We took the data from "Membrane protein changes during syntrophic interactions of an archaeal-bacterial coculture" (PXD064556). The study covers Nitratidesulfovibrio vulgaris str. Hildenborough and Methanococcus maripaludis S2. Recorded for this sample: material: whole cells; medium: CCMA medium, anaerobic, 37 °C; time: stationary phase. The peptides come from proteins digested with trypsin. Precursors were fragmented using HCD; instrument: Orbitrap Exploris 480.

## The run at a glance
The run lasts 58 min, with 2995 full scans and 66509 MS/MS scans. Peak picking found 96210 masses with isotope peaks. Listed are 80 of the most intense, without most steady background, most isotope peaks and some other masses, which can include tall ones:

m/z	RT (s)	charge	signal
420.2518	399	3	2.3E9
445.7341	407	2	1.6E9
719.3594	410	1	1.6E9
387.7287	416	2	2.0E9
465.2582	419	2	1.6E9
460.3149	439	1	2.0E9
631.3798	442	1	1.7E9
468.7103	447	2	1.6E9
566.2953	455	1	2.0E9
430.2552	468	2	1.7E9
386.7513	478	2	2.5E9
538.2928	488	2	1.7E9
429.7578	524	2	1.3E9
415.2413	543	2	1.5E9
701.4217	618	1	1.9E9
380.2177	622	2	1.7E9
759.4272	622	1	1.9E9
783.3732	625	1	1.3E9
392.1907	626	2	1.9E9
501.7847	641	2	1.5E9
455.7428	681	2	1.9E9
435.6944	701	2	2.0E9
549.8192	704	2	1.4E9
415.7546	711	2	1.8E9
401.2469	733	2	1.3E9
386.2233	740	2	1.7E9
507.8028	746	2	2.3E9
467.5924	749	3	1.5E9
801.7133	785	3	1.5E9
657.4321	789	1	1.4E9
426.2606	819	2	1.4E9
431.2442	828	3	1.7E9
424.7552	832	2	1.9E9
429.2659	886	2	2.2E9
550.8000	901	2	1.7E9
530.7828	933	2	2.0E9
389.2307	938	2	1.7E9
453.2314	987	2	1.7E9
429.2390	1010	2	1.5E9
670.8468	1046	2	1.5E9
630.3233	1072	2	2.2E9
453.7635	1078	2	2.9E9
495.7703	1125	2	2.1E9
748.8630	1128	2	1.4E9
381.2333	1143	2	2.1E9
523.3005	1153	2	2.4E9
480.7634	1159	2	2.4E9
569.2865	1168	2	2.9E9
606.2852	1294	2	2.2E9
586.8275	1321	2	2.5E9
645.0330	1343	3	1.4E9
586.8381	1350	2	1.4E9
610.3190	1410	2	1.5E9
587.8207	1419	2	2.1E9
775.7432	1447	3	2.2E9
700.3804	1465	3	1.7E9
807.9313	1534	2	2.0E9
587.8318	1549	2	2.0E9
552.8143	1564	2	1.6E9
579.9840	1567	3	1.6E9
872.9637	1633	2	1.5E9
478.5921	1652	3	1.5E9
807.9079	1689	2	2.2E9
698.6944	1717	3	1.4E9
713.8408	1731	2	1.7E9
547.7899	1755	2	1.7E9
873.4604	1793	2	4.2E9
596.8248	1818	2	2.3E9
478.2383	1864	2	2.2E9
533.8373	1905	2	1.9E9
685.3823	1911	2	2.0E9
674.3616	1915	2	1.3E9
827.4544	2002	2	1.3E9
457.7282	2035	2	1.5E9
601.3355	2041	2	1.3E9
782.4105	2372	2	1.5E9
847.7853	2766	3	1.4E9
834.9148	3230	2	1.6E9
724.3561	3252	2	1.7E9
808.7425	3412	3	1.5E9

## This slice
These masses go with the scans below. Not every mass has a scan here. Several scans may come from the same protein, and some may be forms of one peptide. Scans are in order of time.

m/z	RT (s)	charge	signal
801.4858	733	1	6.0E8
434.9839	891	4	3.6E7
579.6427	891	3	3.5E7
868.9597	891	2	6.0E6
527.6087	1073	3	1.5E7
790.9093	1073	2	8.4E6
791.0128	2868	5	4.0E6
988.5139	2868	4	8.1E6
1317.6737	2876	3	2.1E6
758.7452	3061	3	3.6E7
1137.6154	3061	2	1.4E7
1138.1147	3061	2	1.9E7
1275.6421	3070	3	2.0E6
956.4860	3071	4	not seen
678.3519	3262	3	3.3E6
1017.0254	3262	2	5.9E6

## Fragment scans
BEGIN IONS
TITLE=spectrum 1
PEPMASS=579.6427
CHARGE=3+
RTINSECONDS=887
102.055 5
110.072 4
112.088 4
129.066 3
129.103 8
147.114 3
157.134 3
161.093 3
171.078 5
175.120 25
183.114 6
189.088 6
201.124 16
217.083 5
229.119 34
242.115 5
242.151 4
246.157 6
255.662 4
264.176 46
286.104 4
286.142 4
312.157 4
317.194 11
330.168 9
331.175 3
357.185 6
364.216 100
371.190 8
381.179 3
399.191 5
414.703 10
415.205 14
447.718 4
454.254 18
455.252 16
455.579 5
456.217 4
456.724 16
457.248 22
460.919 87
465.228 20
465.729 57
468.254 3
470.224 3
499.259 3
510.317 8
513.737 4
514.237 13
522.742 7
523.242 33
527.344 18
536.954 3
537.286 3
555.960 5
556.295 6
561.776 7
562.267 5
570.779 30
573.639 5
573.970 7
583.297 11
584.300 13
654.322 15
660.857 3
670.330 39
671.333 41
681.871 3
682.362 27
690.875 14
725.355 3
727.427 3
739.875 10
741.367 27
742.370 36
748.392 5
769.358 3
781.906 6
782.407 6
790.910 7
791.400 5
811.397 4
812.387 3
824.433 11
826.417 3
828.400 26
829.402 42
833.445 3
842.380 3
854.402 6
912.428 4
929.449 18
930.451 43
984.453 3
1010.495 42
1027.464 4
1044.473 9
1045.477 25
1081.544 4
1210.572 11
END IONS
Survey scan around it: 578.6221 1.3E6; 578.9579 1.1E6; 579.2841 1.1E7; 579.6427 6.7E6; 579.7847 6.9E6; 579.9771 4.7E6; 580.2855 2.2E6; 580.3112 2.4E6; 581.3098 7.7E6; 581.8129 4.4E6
Sequences that fit:
1. AGLDPVRDADAEPVRR (prob. 99%)
Protein: Peptidyl-prolyl cis-trans isomerase domain protein (DVU_1901, Q72AT9, Nitratidesulfovibrio vulgaris)
Fragment matches:
y6++: 364.216
y4++: 264.176
b10: 1010.495
y12-NH3++: 682.362
y1: 175.120
y8++: 457.248
y4: 527.344
b13++: 654.322
y12++: 690.875
y10-NH3++: 584.300
b8: 824.433
b12: 1210.572
y13-NH3++: 739.875
y4-NH3: 510.317
parent-NH3+++: 573.970
b15++ M+1: 782.407
y15+++ M+1: 556.295
b15++: 781.906
immonium E: 102.055
y15+++: 555.960
parent-H2O+++: 573.639
y13++: 748.392
internal-DPV: 312.157
internal-GLD: 286.142
y4-NH3++: 255.662
b3: 242.151
b11: 1081.544
immonium R-NH3: 112.088
y6: 727.427
y14+++ M+1: 537.286
y12-H2O++: 681.871
y13+++: 499.259
y15++: 833.445
y14+++: 536.954
b2: 129.066

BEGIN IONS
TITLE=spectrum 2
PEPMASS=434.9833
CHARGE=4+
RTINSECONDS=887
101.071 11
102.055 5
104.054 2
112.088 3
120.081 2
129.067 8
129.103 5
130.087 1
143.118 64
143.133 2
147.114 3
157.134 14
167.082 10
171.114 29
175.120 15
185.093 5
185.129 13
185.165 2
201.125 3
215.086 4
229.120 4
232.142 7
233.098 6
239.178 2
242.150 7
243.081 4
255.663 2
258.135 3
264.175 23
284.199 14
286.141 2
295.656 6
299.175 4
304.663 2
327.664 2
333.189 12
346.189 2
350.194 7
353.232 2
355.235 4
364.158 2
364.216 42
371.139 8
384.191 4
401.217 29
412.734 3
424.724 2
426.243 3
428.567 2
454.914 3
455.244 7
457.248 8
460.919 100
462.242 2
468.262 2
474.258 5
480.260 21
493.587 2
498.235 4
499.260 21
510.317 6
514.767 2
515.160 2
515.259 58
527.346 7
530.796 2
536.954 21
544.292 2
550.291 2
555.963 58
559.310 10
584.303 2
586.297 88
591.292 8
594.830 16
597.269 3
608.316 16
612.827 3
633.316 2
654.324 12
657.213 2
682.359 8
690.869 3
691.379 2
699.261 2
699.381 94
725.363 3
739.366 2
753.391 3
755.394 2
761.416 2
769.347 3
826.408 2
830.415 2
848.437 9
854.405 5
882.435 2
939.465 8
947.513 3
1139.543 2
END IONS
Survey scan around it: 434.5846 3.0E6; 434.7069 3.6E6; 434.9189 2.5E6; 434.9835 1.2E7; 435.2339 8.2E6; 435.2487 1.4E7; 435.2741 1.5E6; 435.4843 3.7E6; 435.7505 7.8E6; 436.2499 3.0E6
The same neutral mass as scan 1, at another charge and at about the same time. Shared peaks include that scan's y4, y4++, y6++, y8++, y12++, y13+++, y14+++ and y15+++.
Sequences that fit:
1. AGLDPVRDADAEPVRR (prob. 99%)
Protein: Peptidyl-prolyl cis-trans isomerase domain protein (DVU_1901, Q72AT9, Nitratidesulfovibrio vulgaris)
Fragment matches:
y12+++: 460.919
y15+++: 555.963
y6++: 364.216
y4++: 264.175
y14+++: 536.954
y13+++: 499.260
y1: 175.120
b13++: 654.324
a2: 101.071
y12-NH3++: 682.359
y8++: 457.248
b2: 129.067
y4: 527.346
b3: 242.150
y4-NH3: 510.317
immonium E: 102.055
immonium R-NH3: 112.088
y12++: 690.869
y4-NH3++: 255.663
internal-DPVR: 468.262
y11+++: 428.567
internal-GLD: 286.141
internal-PVR: 353.232
y9++: 514.767
y10-NH3++: 584.303
Probably co-isolated: GILANPER (2+, m/z 435.25): b2 171.114, b3 284.199, b4 355.235, y3 401.217, y4 515.259, y5 586.297, y6 699.381

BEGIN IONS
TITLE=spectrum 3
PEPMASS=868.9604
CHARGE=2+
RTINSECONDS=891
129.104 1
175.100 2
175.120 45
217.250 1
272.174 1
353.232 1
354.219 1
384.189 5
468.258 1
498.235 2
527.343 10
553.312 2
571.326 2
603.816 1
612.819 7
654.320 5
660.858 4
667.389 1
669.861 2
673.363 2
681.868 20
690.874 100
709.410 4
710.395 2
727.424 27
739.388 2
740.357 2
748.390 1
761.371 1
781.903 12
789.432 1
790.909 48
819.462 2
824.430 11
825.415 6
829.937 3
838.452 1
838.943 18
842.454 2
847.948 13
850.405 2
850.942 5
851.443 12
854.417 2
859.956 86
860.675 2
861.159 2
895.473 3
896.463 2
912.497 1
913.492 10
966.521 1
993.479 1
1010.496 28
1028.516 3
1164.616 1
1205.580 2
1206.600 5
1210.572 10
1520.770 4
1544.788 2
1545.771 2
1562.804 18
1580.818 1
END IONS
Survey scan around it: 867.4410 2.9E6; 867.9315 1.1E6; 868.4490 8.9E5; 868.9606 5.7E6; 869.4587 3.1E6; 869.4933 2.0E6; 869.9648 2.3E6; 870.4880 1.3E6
The same neutral mass as scan 1, at another charge and at about the same time. The peaks in common include scan 1's b12, b13++, b15++, y1, y4, y6, y12++ and y13++.
Sequences that fit:
1. AGLDPVRDADAEPVRR (prob. 99%)
Protein: Peptidyl-prolyl cis-trans isomerase domain protein (DVU_1901, Q72AT9, Nitratidesulfovibrio vulgaris)
Fragment matches:
y12++: 690.874
parent-H2O++: 859.956
y1: 175.120
b10: 1010.496
y6: 727.424
y12-H2O++: 681.868
b15: 1562.804
b15++: 781.903
b8: 824.430
b12: 1210.572
y4: 527.343
y8: 913.492
b13++: 654.320
b7: 709.410
b9: 895.473
y9: 1028.516
b15-H2O: 1544.788
y6-NH3: 710.395
y8-NH3: 896.463
b15-NH3: 1545.771
y13-H2O++: 739.388
y7: 842.454
internal-DPVR: 468.258
y13++: 748.390
internal-PVR: 353.232
b10-NH3: 993.479

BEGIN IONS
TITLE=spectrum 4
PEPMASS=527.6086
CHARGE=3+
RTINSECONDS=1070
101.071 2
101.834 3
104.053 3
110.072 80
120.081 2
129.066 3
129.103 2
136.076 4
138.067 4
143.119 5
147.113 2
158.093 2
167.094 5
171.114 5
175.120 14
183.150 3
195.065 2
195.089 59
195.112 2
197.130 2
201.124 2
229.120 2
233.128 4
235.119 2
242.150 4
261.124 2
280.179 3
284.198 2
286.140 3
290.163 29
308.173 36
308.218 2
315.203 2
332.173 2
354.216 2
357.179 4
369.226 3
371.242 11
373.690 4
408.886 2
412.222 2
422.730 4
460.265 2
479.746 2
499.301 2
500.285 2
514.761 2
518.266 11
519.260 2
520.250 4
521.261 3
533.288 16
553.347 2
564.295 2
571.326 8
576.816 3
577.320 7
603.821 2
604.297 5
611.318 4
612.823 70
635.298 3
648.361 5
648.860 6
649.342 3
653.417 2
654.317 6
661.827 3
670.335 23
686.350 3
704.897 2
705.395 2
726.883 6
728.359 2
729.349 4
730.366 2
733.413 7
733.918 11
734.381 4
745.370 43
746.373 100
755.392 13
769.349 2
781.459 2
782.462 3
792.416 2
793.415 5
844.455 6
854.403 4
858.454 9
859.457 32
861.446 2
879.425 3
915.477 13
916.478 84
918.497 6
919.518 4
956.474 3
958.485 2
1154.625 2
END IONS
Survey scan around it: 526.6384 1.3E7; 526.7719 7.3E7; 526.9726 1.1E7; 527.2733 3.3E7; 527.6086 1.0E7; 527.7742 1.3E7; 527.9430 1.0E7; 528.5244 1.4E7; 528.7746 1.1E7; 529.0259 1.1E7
Relative to scan 2, the neutral mass is about 156.10 Da lighter. Shared peaks include that scan's b2, b3, b13++ and y1. Shifted by that mass, divided by the ion's charge: that scan's y4 to 371.242 (y3 here), y12++ to 612.823 (y11++ here).
Sequences that fit:
1. AGLDPVRDADAEPVR (prob. 99%)
Protein: Peptidyl-prolyl cis-trans isomerase domain protein (DVU_1901, Q72AT9, Nitratidesulfovibrio vulgaris)
Fragment matches:
y11++: 612.823
y12++: 670.335
y1: 175.120
y14++: 755.392
y3: 371.242
y5: 571.326
y13++: 726.883
b13++: 654.317
b3: 242.150
y8-H2O: 854.403
b4: 357.179
internal-GLD: 286.140
y12-NH3++: 661.827
b2: 129.066
y6: 686.350
y11-H2O++: 603.821
a2: 101.071
y4: 500.285
y1-NH3: 158.093
y9++: 514.761
y10++: 564.295
y3-NH3: 354.216
Probably co-isolated: HGLPDNLMR (2+, m/z 526.78): b2 195.089, b3 308.173, y4 533.288, y6 745.370, y7 858.454, y8 915.477

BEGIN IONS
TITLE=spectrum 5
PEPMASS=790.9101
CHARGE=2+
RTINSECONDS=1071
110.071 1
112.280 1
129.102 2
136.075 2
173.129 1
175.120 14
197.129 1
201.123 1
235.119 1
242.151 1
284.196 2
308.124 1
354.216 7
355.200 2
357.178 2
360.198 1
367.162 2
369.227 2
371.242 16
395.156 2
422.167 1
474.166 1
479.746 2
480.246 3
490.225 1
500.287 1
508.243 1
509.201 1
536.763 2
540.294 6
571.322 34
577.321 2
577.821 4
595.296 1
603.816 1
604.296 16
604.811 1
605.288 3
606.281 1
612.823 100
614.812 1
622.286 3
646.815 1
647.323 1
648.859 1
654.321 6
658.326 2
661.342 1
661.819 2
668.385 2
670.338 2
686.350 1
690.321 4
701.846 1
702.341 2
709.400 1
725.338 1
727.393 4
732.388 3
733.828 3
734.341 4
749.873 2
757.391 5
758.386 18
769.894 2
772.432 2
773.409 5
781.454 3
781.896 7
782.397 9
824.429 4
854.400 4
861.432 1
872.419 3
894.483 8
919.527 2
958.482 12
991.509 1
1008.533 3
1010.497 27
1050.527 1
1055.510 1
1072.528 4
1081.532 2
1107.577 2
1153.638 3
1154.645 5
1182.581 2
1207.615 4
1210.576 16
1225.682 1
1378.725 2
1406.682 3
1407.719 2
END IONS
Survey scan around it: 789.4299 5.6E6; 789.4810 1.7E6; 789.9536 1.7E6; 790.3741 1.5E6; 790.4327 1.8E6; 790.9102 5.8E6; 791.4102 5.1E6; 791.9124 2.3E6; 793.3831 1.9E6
Same neutral mass as scan 4, at another charge and at about the same time. The peaks in common include that scan's b13++, y1, y3, y4, y5, y6, y11++ and y12++.
Sequences that fit:
1. AGLDPVRDADAEPVR (prob. 99%)
Protein: Peptidyl-prolyl cis-trans isomerase domain protein (DVU_1901, Q72AT9, Nitratidesulfovibrio vulgaris)
Fragment matches:
y11++: 612.823
y5: 571.322
b10: 1010.497
y3: 371.242
b12: 1210.576
y1: 175.120
parent-NH3++: 782.397
parent-H2O++: 781.896
y3-NH3: 354.216
b13++: 654.321
y7: 757.391
b8: 824.429
y11-NH3: 1207.615
y8-H2O: 854.400
y8: 872.419
y12-NH3++: 661.819
b11: 1081.532
b4: 357.178
a12: 1182.581
y12++: 670.338
internal-PV: 197.129
b3: 242.151
y6: 686.350
b7: 709.400
y11-H2O++: 603.816
y4: 500.287

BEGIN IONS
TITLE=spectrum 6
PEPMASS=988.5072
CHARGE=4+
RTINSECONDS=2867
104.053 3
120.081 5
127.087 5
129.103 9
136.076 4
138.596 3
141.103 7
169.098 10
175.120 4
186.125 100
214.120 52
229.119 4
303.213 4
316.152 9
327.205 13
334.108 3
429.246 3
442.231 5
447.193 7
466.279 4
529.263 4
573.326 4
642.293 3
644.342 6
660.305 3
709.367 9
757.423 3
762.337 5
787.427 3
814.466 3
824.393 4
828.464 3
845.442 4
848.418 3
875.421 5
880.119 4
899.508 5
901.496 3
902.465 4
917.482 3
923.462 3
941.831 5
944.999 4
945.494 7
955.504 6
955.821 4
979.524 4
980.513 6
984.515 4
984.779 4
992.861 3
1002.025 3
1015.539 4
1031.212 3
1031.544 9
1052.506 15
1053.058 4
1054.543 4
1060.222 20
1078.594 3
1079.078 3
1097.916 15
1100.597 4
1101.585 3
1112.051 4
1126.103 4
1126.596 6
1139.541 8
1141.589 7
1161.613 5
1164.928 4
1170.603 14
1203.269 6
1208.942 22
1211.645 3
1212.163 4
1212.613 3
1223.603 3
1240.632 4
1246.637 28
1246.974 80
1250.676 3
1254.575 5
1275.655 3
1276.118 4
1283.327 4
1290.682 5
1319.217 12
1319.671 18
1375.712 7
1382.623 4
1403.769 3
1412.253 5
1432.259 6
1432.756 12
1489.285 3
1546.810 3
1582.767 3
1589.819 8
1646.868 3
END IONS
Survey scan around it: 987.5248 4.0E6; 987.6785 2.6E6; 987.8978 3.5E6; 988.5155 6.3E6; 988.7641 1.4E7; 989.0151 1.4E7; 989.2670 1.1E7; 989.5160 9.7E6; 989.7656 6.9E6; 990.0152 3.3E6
Sequences that fit:
1. NVLDSMISDILISQEAERLKITVQDSEVDNEYRK (prob. 99%)
Protein: Peptidyl-prolyl cis-trans isomerase domain protein (DVU_1901, Q72AT9, Nitratidesulfovibrio vulgaris)
Fragment matches:
a2: 186.125
y32+++ M+1: 1246.974
b2: 214.120
y32+++: 1246.637
y31+++: 1208.942
y27+++: 1060.222
y28+++: 1097.916
y8: 1052.506
y30+++: 1170.603
b3: 327.205
y24++ M+1: 1432.756
y5: 709.367
y1-H2O: 129.103
y26+++ M+1: 1031.544
internal-LDS: 316.152
y27++: 1589.819
y9: 1139.541
y29+++: 1141.589
y23++: 1375.712
internal-LDSM: 447.193
y24++: 1432.259
b4: 442.231
y10: 1254.575
y11: 1382.623
internal-LD: 229.119
b5: 529.263
y6: 824.393
immonium Y: 136.076
y2: 303.213
y3: 466.279
y25+++: 992.861
y21++: 1275.655
b6: 660.305
internal-DSM: 334.108
y26+++: 1031.212
b6-H2O: 642.293
y7: 923.462
y14++: 848.418
immonium M: 104.053
y23+++: 917.482
Probably co-isolated: TMLNLLEYVAALPEDKR (2+, m/z 988.54): y1 175.120, y5 644.342, y6 757.423, y7 828.464, y11 1290.682, y12 1403.769

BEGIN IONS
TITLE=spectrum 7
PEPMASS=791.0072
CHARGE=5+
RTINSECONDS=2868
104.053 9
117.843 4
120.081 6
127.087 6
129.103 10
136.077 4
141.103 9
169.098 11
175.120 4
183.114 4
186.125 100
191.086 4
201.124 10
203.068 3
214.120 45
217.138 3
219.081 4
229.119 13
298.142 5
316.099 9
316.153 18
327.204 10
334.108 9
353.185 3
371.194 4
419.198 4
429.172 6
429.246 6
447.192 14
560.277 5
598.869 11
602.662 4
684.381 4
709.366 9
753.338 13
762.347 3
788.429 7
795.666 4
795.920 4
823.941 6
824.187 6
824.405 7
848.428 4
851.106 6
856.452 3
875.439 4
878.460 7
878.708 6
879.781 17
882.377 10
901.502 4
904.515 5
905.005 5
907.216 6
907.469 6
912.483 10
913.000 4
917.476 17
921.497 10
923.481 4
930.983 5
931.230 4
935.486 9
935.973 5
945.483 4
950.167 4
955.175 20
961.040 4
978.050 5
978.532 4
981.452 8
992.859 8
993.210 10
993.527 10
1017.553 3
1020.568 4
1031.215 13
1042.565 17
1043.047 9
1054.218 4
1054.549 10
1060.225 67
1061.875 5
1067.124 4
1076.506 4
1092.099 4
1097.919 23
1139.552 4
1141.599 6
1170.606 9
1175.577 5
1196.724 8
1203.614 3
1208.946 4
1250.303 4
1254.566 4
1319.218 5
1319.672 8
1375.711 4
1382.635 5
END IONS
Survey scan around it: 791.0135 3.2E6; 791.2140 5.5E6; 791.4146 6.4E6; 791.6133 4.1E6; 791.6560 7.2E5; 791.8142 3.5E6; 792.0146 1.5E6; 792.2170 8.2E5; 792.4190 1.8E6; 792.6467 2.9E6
Same neutral mass as scan 6, in a different charge state and at about the same time. The peaks in common include scan 6's y23+++, y25+++, y26+++, y27+++, y28+++, y29+++, y30+++ and y31+++.
Sequences that fit:
1. NVLDSMISDILISQEAERLKITVQDSEVDNEYRK (prob. 99%)
Protein: Peptidyl-prolyl cis-trans isomerase domain protein (DVU_1901, Q72AT9, Nitratidesulfovibrio vulgaris)
Fragment matches:
a2: 186.125
y27+++: 1060.225
b2: 214.120
y28+++: 1097.919
y24+++: 955.175
internal-LDS: 316.153
y22+++: 879.781
y23+++: 917.476
internal-LDSM: 447.192
y26+++: 1031.215
internal-LD: 229.119
b3: 327.204
y1-H2O: 129.103
internal-IS: 201.124
y15++: 912.483
internal-DSM: 334.108
y30+++: 1170.606
immonium M: 104.053
internal-DSM-H2O: 316.099
y5: 709.366
y25+++: 992.859
y6: 824.405
y29+++: 1141.599
y11: 1382.635
internal-LDS-H2O: 298.142
y9: 1139.552
internal-SM: 219.081
y31+++: 1208.946
y7: 923.481
y14++: 848.428
internal-SMIS: 419.198
internal-SM-CO: 191.086
y10: 1254.566
immonium Y: 136.077
y23++: 1375.711
internal-IS-H2O: 183.114
internal-DS: 203.068

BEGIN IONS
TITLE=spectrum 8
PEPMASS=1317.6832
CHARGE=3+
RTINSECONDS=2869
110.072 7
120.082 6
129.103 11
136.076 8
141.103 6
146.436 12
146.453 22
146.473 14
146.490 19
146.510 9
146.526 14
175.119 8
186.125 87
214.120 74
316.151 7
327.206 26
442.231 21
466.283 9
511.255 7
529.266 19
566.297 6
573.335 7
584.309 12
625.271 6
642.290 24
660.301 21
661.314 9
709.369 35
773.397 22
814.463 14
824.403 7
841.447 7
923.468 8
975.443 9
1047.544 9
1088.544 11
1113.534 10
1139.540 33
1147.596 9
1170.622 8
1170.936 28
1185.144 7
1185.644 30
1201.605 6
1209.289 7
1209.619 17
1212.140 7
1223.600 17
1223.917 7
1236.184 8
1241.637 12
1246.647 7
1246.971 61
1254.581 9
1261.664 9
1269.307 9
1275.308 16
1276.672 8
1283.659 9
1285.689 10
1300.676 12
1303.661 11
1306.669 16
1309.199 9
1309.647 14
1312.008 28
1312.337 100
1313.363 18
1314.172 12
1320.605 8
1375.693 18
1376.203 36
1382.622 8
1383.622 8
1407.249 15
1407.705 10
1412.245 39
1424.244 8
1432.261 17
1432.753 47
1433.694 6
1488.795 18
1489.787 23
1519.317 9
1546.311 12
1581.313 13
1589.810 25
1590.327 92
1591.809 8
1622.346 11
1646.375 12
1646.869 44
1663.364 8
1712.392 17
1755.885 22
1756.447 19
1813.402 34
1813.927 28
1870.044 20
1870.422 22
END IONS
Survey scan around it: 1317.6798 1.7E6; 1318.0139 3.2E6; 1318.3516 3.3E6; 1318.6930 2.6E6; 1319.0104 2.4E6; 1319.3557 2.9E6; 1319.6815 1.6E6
The same neutral mass as scan 6, at another charge and at about the same time. Shared peaks include that scan's y7, y9, y10, y11, y23++, y24++, y27++ and y32+++.
Sequences that fit:
1. NVLDSMISDILISQEAERLKITVQDSEVDNEYRK (prob. 99%)
Protein: Peptidyl-prolyl cis-trans isomerase domain protein (DVU_1901, Q72AT9, Nitratidesulfovibrio vulgaris)
Fragment matches:
parent-NH3+++ M+1: 1312.337
a2: 186.125
b2: 214.120
y24++ M+1: 1432.753
y28++ M+1: 1646.869
y23++ M+1: 1376.203
y5: 709.369
y9: 1139.540
parent-NH3+++: 1312.008
b3: 327.206
y27++: 1589.810
b6-H2O: 642.290
b7: 773.397
b6: 660.301
b4: 442.231
b5: 529.266
y25++: 1488.795
y23++: 1375.693
y24++: 1432.261
y27-NH3++: 1581.313
y28++: 1646.375
y26++: 1546.311
b10: 1088.544
y1-H2O: 129.103
b9: 975.443
y10: 1254.581
y3: 466.283
y11 M+1: 1383.622
immonium Y: 136.076
y11: 1382.622
b23-NH3++: 1276.672
y7: 923.468
y6: 824.403
y32+++: 1246.647
b5-H2O: 511.255
internal-LDS: 316.151
b21++: 1185.144
b11: 1201.605

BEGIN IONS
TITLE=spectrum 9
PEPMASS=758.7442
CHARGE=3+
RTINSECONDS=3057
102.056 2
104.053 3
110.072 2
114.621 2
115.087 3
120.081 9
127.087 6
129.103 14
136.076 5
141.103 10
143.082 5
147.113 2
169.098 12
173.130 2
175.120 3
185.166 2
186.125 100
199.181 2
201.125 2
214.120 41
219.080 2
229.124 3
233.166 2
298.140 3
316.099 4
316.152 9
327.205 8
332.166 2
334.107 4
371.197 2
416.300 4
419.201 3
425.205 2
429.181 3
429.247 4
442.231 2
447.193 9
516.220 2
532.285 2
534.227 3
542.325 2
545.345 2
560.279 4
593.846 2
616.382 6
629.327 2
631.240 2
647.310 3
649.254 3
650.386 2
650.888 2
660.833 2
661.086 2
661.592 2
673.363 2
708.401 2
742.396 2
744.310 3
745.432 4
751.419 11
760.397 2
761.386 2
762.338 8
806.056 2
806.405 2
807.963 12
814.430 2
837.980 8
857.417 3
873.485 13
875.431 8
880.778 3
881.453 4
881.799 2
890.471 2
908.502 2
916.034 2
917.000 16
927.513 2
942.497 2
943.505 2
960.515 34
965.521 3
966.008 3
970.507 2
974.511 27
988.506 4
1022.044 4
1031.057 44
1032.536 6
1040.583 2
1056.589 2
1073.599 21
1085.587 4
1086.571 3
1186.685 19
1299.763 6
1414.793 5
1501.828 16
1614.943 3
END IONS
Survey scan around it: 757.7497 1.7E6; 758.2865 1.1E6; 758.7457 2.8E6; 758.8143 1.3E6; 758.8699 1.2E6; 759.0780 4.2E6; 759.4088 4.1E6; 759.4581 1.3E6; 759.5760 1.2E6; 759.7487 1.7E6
Relative to scan 6, this peptide measures about 1676.79 Da lighter. Recurring here: that scan's b2, b3 and b4. Shifted by that mass, divided by the ion's charge: that scan's y27++ to 751.419 (y13++ here).
Sequences that fit:
1. NVLDSMISDILISQEAERLK (prob. 99%)
Protein: Peptidyl-prolyl cis-trans isomerase domain protein (DVU_1901, Q72AT9, Nitratidesulfovibrio vulgaris)
Fragment matches:
a2: 186.125
y18++: 1031.057
b2: 214.120
y8: 960.515
y17++: 974.511
y9: 1073.599
y10: 1186.685
y16++: 917.000
y13: 1501.828
y1-H2O: 129.103
y7: 873.485
y14++: 807.963
y13++: 751.419
internal-LDS: 316.152
internal-LDSM: 447.193
b3: 327.205
y11: 1299.763
y5: 616.382
y12: 1414.793
y3: 416.300
y18-H2O++: 1022.044
internal-DSM-H2O: 316.099
y6: 745.432
internal-DSM: 334.107
internal-SMIS: 419.201
immonium M: 104.053
internal-LDS-H2O: 298.140
y17-NH3++: 966.008
y4: 545.345
y11++ M+1: 650.888
immonium E: 102.056
internal-IS: 201.125
y1: 147.113
internal-IS-CO: 173.130
y11++: 650.386
internal-SM: 219.080
b4-NH3: 425.205
b4: 442.231
y10++: 593.846
y8-H2O: 942.497
internal-SMI: 332.166

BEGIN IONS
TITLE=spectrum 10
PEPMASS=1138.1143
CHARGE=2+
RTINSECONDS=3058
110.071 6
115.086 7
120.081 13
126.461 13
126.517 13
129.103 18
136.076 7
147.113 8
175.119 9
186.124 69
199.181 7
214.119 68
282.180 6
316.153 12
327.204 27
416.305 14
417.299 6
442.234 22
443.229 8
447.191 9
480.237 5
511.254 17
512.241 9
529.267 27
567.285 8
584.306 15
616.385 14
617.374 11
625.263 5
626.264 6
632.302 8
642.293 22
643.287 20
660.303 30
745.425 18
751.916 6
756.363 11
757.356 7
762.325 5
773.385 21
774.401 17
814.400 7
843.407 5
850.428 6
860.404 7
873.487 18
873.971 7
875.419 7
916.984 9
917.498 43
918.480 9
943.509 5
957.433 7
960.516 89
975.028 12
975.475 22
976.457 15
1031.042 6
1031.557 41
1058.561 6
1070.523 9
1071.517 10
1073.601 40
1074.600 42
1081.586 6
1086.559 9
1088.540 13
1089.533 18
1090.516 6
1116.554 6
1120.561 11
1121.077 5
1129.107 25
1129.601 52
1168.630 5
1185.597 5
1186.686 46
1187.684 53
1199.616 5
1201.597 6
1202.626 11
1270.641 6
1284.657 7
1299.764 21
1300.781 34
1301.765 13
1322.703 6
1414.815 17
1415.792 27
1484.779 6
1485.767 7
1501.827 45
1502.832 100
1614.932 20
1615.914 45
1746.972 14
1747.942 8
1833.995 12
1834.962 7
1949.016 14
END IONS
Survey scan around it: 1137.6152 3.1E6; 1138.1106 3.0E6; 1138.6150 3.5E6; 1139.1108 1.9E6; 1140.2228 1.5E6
Sequences that fit:
1. NVLDSMISDILISQEAERLK isolated at M+1 (prob. 99%)
Protein: Peptidyl-prolyl cis-trans isomerase domain protein (DVU_1901, Q72AT9, Nitratidesulfovibrio vulgaris)
Fragment matches:
y13 M+1: 1502.832
y8: 960.516
a2: 186.124
b2: 214.119
y10 M+1: 1187.684
parent-NH3++ M+1: 1129.601
y10: 1186.686
y13: 1501.827
y9 M+1: 1074.600
y9: 1073.601
b6: 660.303
b5: 529.267
b3: 327.204
parent-NH3++: 1129.107
b4: 442.234
b6-H2O: 642.293
b7: 773.385
y11: 1299.764
y14: 1614.932
b6-NH3: 643.287
y1-H2O: 129.103
y7: 873.487
y6: 745.425
y12: 1414.815
b5-H2O: 511.254
y5: 616.385
y3: 416.305
b10: 1088.540
internal-LDS: 316.153
b7-NH3: 756.363
b10-NH3: 1071.517
b5-NH3: 512.241
internal-LDSM: 447.191
y16++: 916.984
b10-H2O: 1070.523
y1: 147.113
b9-H2O: 957.433
b8: 860.404
b11: 1201.597
y13-NH3: 1484.779
y18++: 1031.042
b8-NH3: 843.407

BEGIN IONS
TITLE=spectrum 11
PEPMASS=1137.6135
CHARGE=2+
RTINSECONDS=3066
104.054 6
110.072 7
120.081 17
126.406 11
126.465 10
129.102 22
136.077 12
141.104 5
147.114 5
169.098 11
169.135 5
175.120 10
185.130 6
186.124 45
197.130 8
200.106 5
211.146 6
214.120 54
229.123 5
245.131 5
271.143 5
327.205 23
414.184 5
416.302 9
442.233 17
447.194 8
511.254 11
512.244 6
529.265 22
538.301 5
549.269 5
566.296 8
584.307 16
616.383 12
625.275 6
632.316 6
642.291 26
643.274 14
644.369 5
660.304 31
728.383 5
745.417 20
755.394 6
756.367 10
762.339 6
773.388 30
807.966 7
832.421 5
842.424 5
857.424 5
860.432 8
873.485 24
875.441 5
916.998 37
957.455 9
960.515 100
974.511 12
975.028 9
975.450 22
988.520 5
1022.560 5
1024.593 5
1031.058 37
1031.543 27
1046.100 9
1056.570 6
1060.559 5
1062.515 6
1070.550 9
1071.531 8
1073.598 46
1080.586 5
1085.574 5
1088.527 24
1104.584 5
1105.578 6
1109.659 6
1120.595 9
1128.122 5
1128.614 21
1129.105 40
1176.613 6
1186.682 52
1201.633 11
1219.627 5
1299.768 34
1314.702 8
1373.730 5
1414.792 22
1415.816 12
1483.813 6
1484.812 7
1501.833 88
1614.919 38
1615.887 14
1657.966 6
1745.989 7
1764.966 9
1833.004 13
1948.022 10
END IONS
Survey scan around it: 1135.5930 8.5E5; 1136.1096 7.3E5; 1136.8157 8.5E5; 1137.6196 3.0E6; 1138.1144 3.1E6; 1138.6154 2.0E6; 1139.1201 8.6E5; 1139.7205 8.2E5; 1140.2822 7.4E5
Same neutral mass as scan 9, in a different charge state and at about the same time. The peaks in common include that scan's y10, y11, y12, y13, y14++, y16++, y17++ and y18++.
Sequences that fit:
1. NVLDSMISDILISQEAERLK (prob. 99%)
Protein: Peptidyl-prolyl cis-trans isomerase domain protein (DVU_1901, Q72AT9, Nitratidesulfovibrio vulgaris)
Fragment matches:
y8: 960.515
y13: 1501.833
b2: 214.120
y10: 1186.682
y9: 1073.598
a2: 186.124
parent-NH3++: 1129.105
y14: 1614.919
y16++: 916.998
y18++: 1031.058
y11: 1299.768
b6: 660.304
b7: 773.388
b6-H2O: 642.291
y7: 873.485
b10: 1088.527
b3: 327.205
y1-H2O: 129.102
y12: 1414.792
b9: 975.450
b5: 529.265
parent-H2O++: 1128.614
y6: 745.417
b4: 442.233
b6-NH3: 643.274
y16: 1833.004
y17++: 974.511
y5: 616.383
b11: 1201.633
b5-H2O: 511.254
y17: 1948.022
b7-NH3: 756.367
y3: 416.302
b9-H2O: 957.455
b8: 860.432
internal-LDSM: 447.194
b12: 1314.702
y14++: 807.966
y13-NH3: 1484.812
b5-NH3: 512.244
y13-H2O: 1483.813
immonium M: 104.054
y9-NH3: 1056.570
internal-MI: 245.131
y1: 147.114
y19++: 1080.586
b8-H2O: 842.424

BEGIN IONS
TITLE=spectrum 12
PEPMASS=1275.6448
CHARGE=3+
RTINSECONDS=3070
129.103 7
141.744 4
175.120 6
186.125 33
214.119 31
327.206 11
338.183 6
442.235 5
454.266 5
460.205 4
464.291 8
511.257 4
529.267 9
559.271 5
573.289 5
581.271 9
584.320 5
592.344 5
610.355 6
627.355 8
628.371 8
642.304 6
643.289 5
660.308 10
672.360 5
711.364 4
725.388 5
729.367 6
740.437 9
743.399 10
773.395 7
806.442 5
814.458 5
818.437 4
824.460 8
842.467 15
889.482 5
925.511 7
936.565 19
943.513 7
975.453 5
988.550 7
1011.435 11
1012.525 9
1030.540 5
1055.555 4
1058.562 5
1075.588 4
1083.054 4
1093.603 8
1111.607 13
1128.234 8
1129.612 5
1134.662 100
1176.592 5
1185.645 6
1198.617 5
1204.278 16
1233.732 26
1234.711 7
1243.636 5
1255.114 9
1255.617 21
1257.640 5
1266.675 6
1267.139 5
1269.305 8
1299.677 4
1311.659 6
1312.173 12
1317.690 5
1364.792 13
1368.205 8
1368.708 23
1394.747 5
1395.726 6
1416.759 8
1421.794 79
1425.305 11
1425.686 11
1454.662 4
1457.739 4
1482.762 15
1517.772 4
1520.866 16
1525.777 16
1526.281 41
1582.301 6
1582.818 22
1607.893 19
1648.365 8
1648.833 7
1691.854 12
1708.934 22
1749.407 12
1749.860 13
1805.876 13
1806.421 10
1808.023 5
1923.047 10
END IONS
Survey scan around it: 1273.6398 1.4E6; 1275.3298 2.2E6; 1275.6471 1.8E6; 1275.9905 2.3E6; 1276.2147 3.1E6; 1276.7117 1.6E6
Sequences that fit:
1. NVLDSMISDILISQ(+0.98)EAERLKITVQDSEVDNEYR isolated at M+1 (prob. 90%)
Protein: Peptidyl-prolyl cis-trans isomerase domain protein (DVU_1901, Q72AT9, Nitratidesulfovibrio vulgaris)
Fragment matches:
y26++: 1526.281
a2: 186.125
b2: 214.119
y23++: 1368.708
y27++: 1582.818
y21++: 1255.617
y31+++: 1204.278
y25++: 1482.762
y22++: 1312.173
y29++: 1691.854
b3: 327.206
b6: 660.308
y4: 581.271
b5: 529.267
parent-H2O+++: 1269.305
b7: 773.395
b6-H2O: 642.304
b21++: 1185.645
y2: 338.183
y1: 175.120
b9: 975.453
b4: 442.235
b6-NH3: 643.289
y12: 1454.662
y26-NH3++: 1517.772
b5-H2O: 511.257
y18++: 1083.054

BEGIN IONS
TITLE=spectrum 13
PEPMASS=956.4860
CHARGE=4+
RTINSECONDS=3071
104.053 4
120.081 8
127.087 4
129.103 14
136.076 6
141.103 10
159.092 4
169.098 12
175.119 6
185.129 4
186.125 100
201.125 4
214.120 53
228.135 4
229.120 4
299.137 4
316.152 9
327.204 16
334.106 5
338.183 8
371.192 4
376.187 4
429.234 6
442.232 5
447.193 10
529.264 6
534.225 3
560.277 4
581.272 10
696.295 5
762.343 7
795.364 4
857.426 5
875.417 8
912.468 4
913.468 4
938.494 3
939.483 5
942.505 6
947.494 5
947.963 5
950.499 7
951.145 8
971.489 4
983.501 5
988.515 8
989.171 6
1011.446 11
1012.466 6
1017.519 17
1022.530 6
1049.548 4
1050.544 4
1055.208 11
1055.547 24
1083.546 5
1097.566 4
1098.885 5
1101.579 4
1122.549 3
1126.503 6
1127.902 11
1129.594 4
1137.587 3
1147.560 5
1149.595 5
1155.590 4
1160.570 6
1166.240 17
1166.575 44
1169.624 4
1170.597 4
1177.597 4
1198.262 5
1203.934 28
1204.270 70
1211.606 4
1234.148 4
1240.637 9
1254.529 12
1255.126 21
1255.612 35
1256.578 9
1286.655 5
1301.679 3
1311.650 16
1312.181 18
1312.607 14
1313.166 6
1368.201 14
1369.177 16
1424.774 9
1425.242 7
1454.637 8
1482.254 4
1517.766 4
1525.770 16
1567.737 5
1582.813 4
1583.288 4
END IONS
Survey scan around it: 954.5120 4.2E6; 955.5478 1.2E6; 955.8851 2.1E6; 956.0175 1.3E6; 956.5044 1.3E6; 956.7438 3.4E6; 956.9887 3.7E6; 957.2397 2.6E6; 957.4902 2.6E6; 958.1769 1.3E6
Compared with scan 7, the neutral mass is about 128.08 Da lighter. Recurring here: that scan's b2 and b3. Moved by the same mass, divided by the ion's charge: scan 7's y5 to 581.272 (y4 here), y9 to 1011.446 (y8 here), y11 to 1254.529 (y10 here), y23++ to 1311.650 (y22++ here), y24+++ to 912.468 (y23+++ here).
Sequences that fit:
1. NVLDSMISDILISQEAERLKITVQDSEVDNEYR (prob. 99%)
Protein: Peptidyl-prolyl cis-trans isomerase domain protein (DVU_1901, Q72AT9, Nitratidesulfovibrio vulgaris)
Fragment matches:
a2: 186.125
y31+++ M+1: 1204.270
b2: 214.120
y30+++ M+1: 1166.575
y31+++: 1203.934
b19-H2O++: 1055.547
y21++: 1255.126
y30+++: 1166.240
y26+++: 1017.519
b3: 327.204
y22++: 1311.650
y26++: 1525.770
y23++: 1368.201
y10: 1254.529
y27+++: 1055.208
y8: 1011.446
y29+++: 1127.902
y4: 581.272
internal-LDSM: 447.193
internal-LDS: 316.152
y25+++: 988.515
y12: 1454.637
y2: 338.183
immonium Y: 136.076
y1: 175.119
internal-ISDI: 429.234
b5: 529.264
y28+++: 1098.885
y5: 696.295
internal-DSM: 334.106
y13: 1567.737
y19++: 1147.560
b4: 442.232
immonium M: 104.053
y20++: 1211.606
y25++: 1482.254
internal-VQ: 228.135
internal-LD: 229.120
y23+++: 912.468
y6: 795.364
internal-IS: 201.125

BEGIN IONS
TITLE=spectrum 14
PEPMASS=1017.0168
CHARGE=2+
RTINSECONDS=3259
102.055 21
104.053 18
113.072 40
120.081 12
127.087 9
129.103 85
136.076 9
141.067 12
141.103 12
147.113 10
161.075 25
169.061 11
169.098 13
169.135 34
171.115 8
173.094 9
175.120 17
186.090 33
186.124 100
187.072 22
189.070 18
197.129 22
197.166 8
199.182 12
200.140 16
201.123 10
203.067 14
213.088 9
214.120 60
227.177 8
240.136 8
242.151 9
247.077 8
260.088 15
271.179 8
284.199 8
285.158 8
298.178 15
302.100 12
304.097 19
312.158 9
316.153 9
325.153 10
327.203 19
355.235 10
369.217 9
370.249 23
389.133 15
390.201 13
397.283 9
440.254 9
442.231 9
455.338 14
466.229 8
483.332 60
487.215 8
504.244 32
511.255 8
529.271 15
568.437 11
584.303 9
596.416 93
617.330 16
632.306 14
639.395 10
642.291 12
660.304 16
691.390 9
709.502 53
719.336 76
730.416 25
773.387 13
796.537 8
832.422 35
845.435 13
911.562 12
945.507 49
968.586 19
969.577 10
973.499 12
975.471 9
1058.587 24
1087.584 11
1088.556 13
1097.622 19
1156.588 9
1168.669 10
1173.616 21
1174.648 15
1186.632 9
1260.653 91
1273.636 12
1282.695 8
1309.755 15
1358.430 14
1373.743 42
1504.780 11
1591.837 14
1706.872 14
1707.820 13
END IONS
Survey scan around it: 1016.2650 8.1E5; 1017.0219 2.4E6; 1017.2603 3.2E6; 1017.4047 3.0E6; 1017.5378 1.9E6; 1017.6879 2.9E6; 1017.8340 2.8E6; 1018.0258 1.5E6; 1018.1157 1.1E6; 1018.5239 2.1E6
Compared with scan 9, this peptide measures about 241.19 Da lighter. The peaks in common include scan 9's b2, b3 and b4. Shifted by that mass: scan 9's y6 to 504.244 (y4 here), y7 to 632.306 (y5 here), y8 to 719.336 (y6 here), y9 to 832.422 (y7 here), y10 to 945.507 (y8 here).
Sequences that fit:
1. NVLDSMISDILISQEAER (prob. 99%)
Protein: Peptidyl-prolyl cis-trans isomerase domain protein (DVU_1901, Q72AT9, Nitratidesulfovibrio vulgaris)
Fragment matches:
a2: 186.124
y11: 1260.653
y6: 719.336
b2: 214.120
y8: 945.507
y12: 1373.743
y7: 832.422
y4: 504.244
y9: 1058.587
immonium E: 102.055
y10: 1173.616
b3: 327.203
immonium M: 104.053
y1: 175.120
b6: 660.304
b5: 529.271
y5: 632.306
b7: 773.387
b6-H2O: 642.291
y13: 1504.780
y10-NH3: 1156.588
b4: 442.231
internal-LDS: 316.153
y4-NH3: 487.215
b5-H2O: 511.255

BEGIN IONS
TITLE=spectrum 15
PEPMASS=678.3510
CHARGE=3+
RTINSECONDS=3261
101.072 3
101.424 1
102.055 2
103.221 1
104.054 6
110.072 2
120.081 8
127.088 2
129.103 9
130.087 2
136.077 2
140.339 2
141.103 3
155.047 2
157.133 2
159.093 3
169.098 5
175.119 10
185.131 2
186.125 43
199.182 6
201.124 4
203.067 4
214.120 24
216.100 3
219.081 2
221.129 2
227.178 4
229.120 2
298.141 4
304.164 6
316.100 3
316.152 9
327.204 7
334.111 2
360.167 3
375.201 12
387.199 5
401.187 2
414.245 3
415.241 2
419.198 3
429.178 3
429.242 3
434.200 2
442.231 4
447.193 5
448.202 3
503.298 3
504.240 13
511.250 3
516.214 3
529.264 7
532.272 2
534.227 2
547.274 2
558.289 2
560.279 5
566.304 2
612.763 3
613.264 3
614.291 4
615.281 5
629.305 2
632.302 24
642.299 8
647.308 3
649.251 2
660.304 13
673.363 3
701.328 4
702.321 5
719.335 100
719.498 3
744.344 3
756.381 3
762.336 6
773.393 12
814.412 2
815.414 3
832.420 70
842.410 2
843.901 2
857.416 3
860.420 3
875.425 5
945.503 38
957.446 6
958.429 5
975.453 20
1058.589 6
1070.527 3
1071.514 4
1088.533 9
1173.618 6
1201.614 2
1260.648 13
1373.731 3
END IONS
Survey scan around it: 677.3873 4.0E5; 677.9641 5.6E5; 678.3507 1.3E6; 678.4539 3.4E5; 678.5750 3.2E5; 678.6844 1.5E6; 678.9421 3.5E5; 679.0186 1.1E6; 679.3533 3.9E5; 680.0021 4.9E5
The same neutral mass as scan 14, in a different charge state and at about the same time. Shared peaks include scan 14's y5, y6, y7, y8, y9, y10, y11 and y12.
Sequences that fit:
1. NVLDSMISDILISQEAER (prob. 99%)
Protein: Peptidyl-prolyl cis-trans isomerase domain protein (DVU_1901, Q72AT9, Nitratidesulfovibrio vulgaris)
Fragment matches:
y6: 719.335
y7: 832.420
a2: 186.125
y8: 945.503
b2: 214.120
y5: 632.302
b9: 975.453
y11: 1260.648
b6: 660.304
y4: 504.240
b7: 773.393
y3: 375.201
y1: 175.119
b10: 1088.533
internal-LDS: 316.152
b6-H2O: 642.299
b5: 529.264
b3: 327.204
immonium M: 104.054
y9: 1058.589
y10: 1173.618
y2: 304.164
b9-H2O: 957.446
internal-IL-CO: 199.182
internal-LDSM: 447.193
b9-NH3: 958.429
y5-NH3: 615.281
y6-H2O: 701.328
b4: 442.231
b10-NH3: 1071.514
internal-IS: 201.124
internal-DS: 203.067
internal-IL: 227.178
y5-H2O: 614.291
internal-LDS-H2O: 298.141
internal-SQ: 216.100
internal-SMIS: 419.198
b8: 860.420
b10-H2O: 1070.527
b5-H2O: 511.250
immonium Q: 101.072
y12: 1373.731
y6++: 360.167
b8-H2O: 842.410
internal-LD: 229.120
b11: 1201.614
y7-H2O: 814.412
internal-SM: 219.081
immonium E: 102.055

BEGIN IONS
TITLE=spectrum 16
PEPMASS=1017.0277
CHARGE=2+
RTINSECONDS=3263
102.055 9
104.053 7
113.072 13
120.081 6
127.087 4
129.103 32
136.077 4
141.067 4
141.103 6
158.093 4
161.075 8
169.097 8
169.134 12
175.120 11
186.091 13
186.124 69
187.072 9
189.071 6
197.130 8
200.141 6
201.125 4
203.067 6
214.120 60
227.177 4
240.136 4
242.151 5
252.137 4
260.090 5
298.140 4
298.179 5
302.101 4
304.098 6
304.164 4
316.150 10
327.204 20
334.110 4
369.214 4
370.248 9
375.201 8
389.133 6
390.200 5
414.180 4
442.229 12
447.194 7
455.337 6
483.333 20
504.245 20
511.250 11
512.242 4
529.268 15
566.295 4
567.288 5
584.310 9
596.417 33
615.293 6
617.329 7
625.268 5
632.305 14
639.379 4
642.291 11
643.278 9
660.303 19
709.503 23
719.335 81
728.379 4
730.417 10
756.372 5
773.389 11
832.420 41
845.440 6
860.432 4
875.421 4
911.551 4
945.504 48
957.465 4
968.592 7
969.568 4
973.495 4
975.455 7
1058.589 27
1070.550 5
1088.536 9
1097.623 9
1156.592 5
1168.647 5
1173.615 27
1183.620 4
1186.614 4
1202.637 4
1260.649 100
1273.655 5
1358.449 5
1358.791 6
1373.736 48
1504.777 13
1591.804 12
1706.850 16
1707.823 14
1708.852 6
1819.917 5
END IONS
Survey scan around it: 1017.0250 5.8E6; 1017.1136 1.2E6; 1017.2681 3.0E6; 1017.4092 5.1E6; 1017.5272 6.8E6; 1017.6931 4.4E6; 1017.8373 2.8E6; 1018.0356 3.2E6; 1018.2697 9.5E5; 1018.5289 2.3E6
The same neutral mass as scan 15, at another charge and at about the same time. Shared peaks include that scan's y5, y6, y7, y8, y9, y10, y11 and y12.
Sequences that fit:
1. NVLDSMISDILISQEAER (prob. 90%)
Protein: Peptidyl-prolyl cis-trans isomerase domain protein (DVU_1901, Q72AT9, Nitratidesulfovibrio vulgaris)
Fragment matches:
y11: 1260.649
y6: 719.335
a2: 186.124
b2: 214.120
y8: 945.504
y12: 1373.736
y7: 832.420
y9: 1058.589
y10: 1173.615
b3: 327.204
y4: 504.245
b6: 660.303
y15: 1706.850
b5: 529.268
y5: 632.305
y13: 1504.777
y14: 1591.804
b4: 442.229
b6-H2O: 642.291
b5-H2O: 511.250
y1: 175.120
b7: 773.389
internal-LDS: 316.150
b6-NH3: 643.278
b10: 1088.536
immonium E: 102.055
y3: 375.201
b9: 975.455
immonium M: 104.053
internal-LDSM: 447.194
internal-DS: 203.067
y10-NH3: 1156.592
y16: 1819.917
b7-NH3: 756.372
b5-NH3: 512.242
internal-DSM: 334.110
b8: 860.432
internal-IL: 227.177
internal-IS: 201.125
y1-NH3: 158.093
internal-LDS-H2O: 298.140
y2: 304.164
b11-H2O: 1183.620

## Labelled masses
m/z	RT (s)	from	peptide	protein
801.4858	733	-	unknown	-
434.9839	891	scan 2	AGLDPVRDADAEPVRR	Peptidyl-prolyl cis-trans isomerase domain protein (Q72AT9)
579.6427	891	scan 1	AGLDPVRDADAEPVRR	Peptidyl-prolyl cis-trans isomerase domain protein (Q72AT9)
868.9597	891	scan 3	AGLDPVRDADAEPVRR	Peptidyl-prolyl cis-trans isomerase domain protein (Q72AT9)
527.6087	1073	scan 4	AGLDPVRDADAEPVR	Peptidyl-prolyl cis-trans isomerase domain protein (Q72AT9)
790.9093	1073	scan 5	AGLDPVRDADAEPVR	Peptidyl-prolyl cis-trans isomerase domain protein (Q72AT9)
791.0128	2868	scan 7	NVLDSMISDILISQEAERLKITVQDSEVDNEYRK	Peptidyl-prolyl cis-trans isomerase domain protein (Q72AT9)
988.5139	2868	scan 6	NVLDSMISDILISQEAERLKITVQDSEVDNEYRK	Peptidyl-prolyl cis-trans isomerase domain protein (Q72AT9)
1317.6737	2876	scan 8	NVLDSMISDILISQEAERLKITVQDSEVDNEYRK	Peptidyl-prolyl cis-trans isomerase domain protein (Q72AT9)
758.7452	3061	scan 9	NVLDSMISDILISQEAERLK	Peptidyl-prolyl cis-trans isomerase domain protein (Q72AT9)
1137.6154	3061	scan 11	NVLDSMISDILISQEAERLK	Peptidyl-prolyl cis-trans isomerase domain protein (Q72AT9)
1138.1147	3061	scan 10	NVLDSMISDILISQEAERLK isolated at M+1	Peptidyl-prolyl cis-trans isomerase domain protein (Q72AT9)
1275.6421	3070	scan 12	NVLDSMISDILISQ(+0.98)EAERLKITVQDSEVDNEYR isolated at M+1	Peptidyl-prolyl cis-trans isomerase domain protein (Q72AT9)
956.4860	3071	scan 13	NVLDSMISDILISQEAERLKITVQDSEVDNEYR	Peptidyl-prolyl cis-trans isomerase domain protein (Q72AT9)
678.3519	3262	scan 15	NVLDSMISDILISQEAER	Peptidyl-prolyl cis-trans isomerase domain protein (Q72AT9)
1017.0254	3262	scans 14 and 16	NVLDSMISDILISQEAER	Peptidyl-prolyl cis-trans isomerase domain protein (Q72AT9)

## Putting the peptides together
- Scans 1, 2, 3, 4, 5, 6, 7, 8, 9, 10, 11, 12, 13, 14, 15 and 16: 6 peptides of Peptidyl-prolyl cis-trans isomerase domain protein (DVU_1901, Q72AT9, Nitratidesulfovibrio vulgaris). These scans cover residues 91-106 and 110-143 of its 348 residues.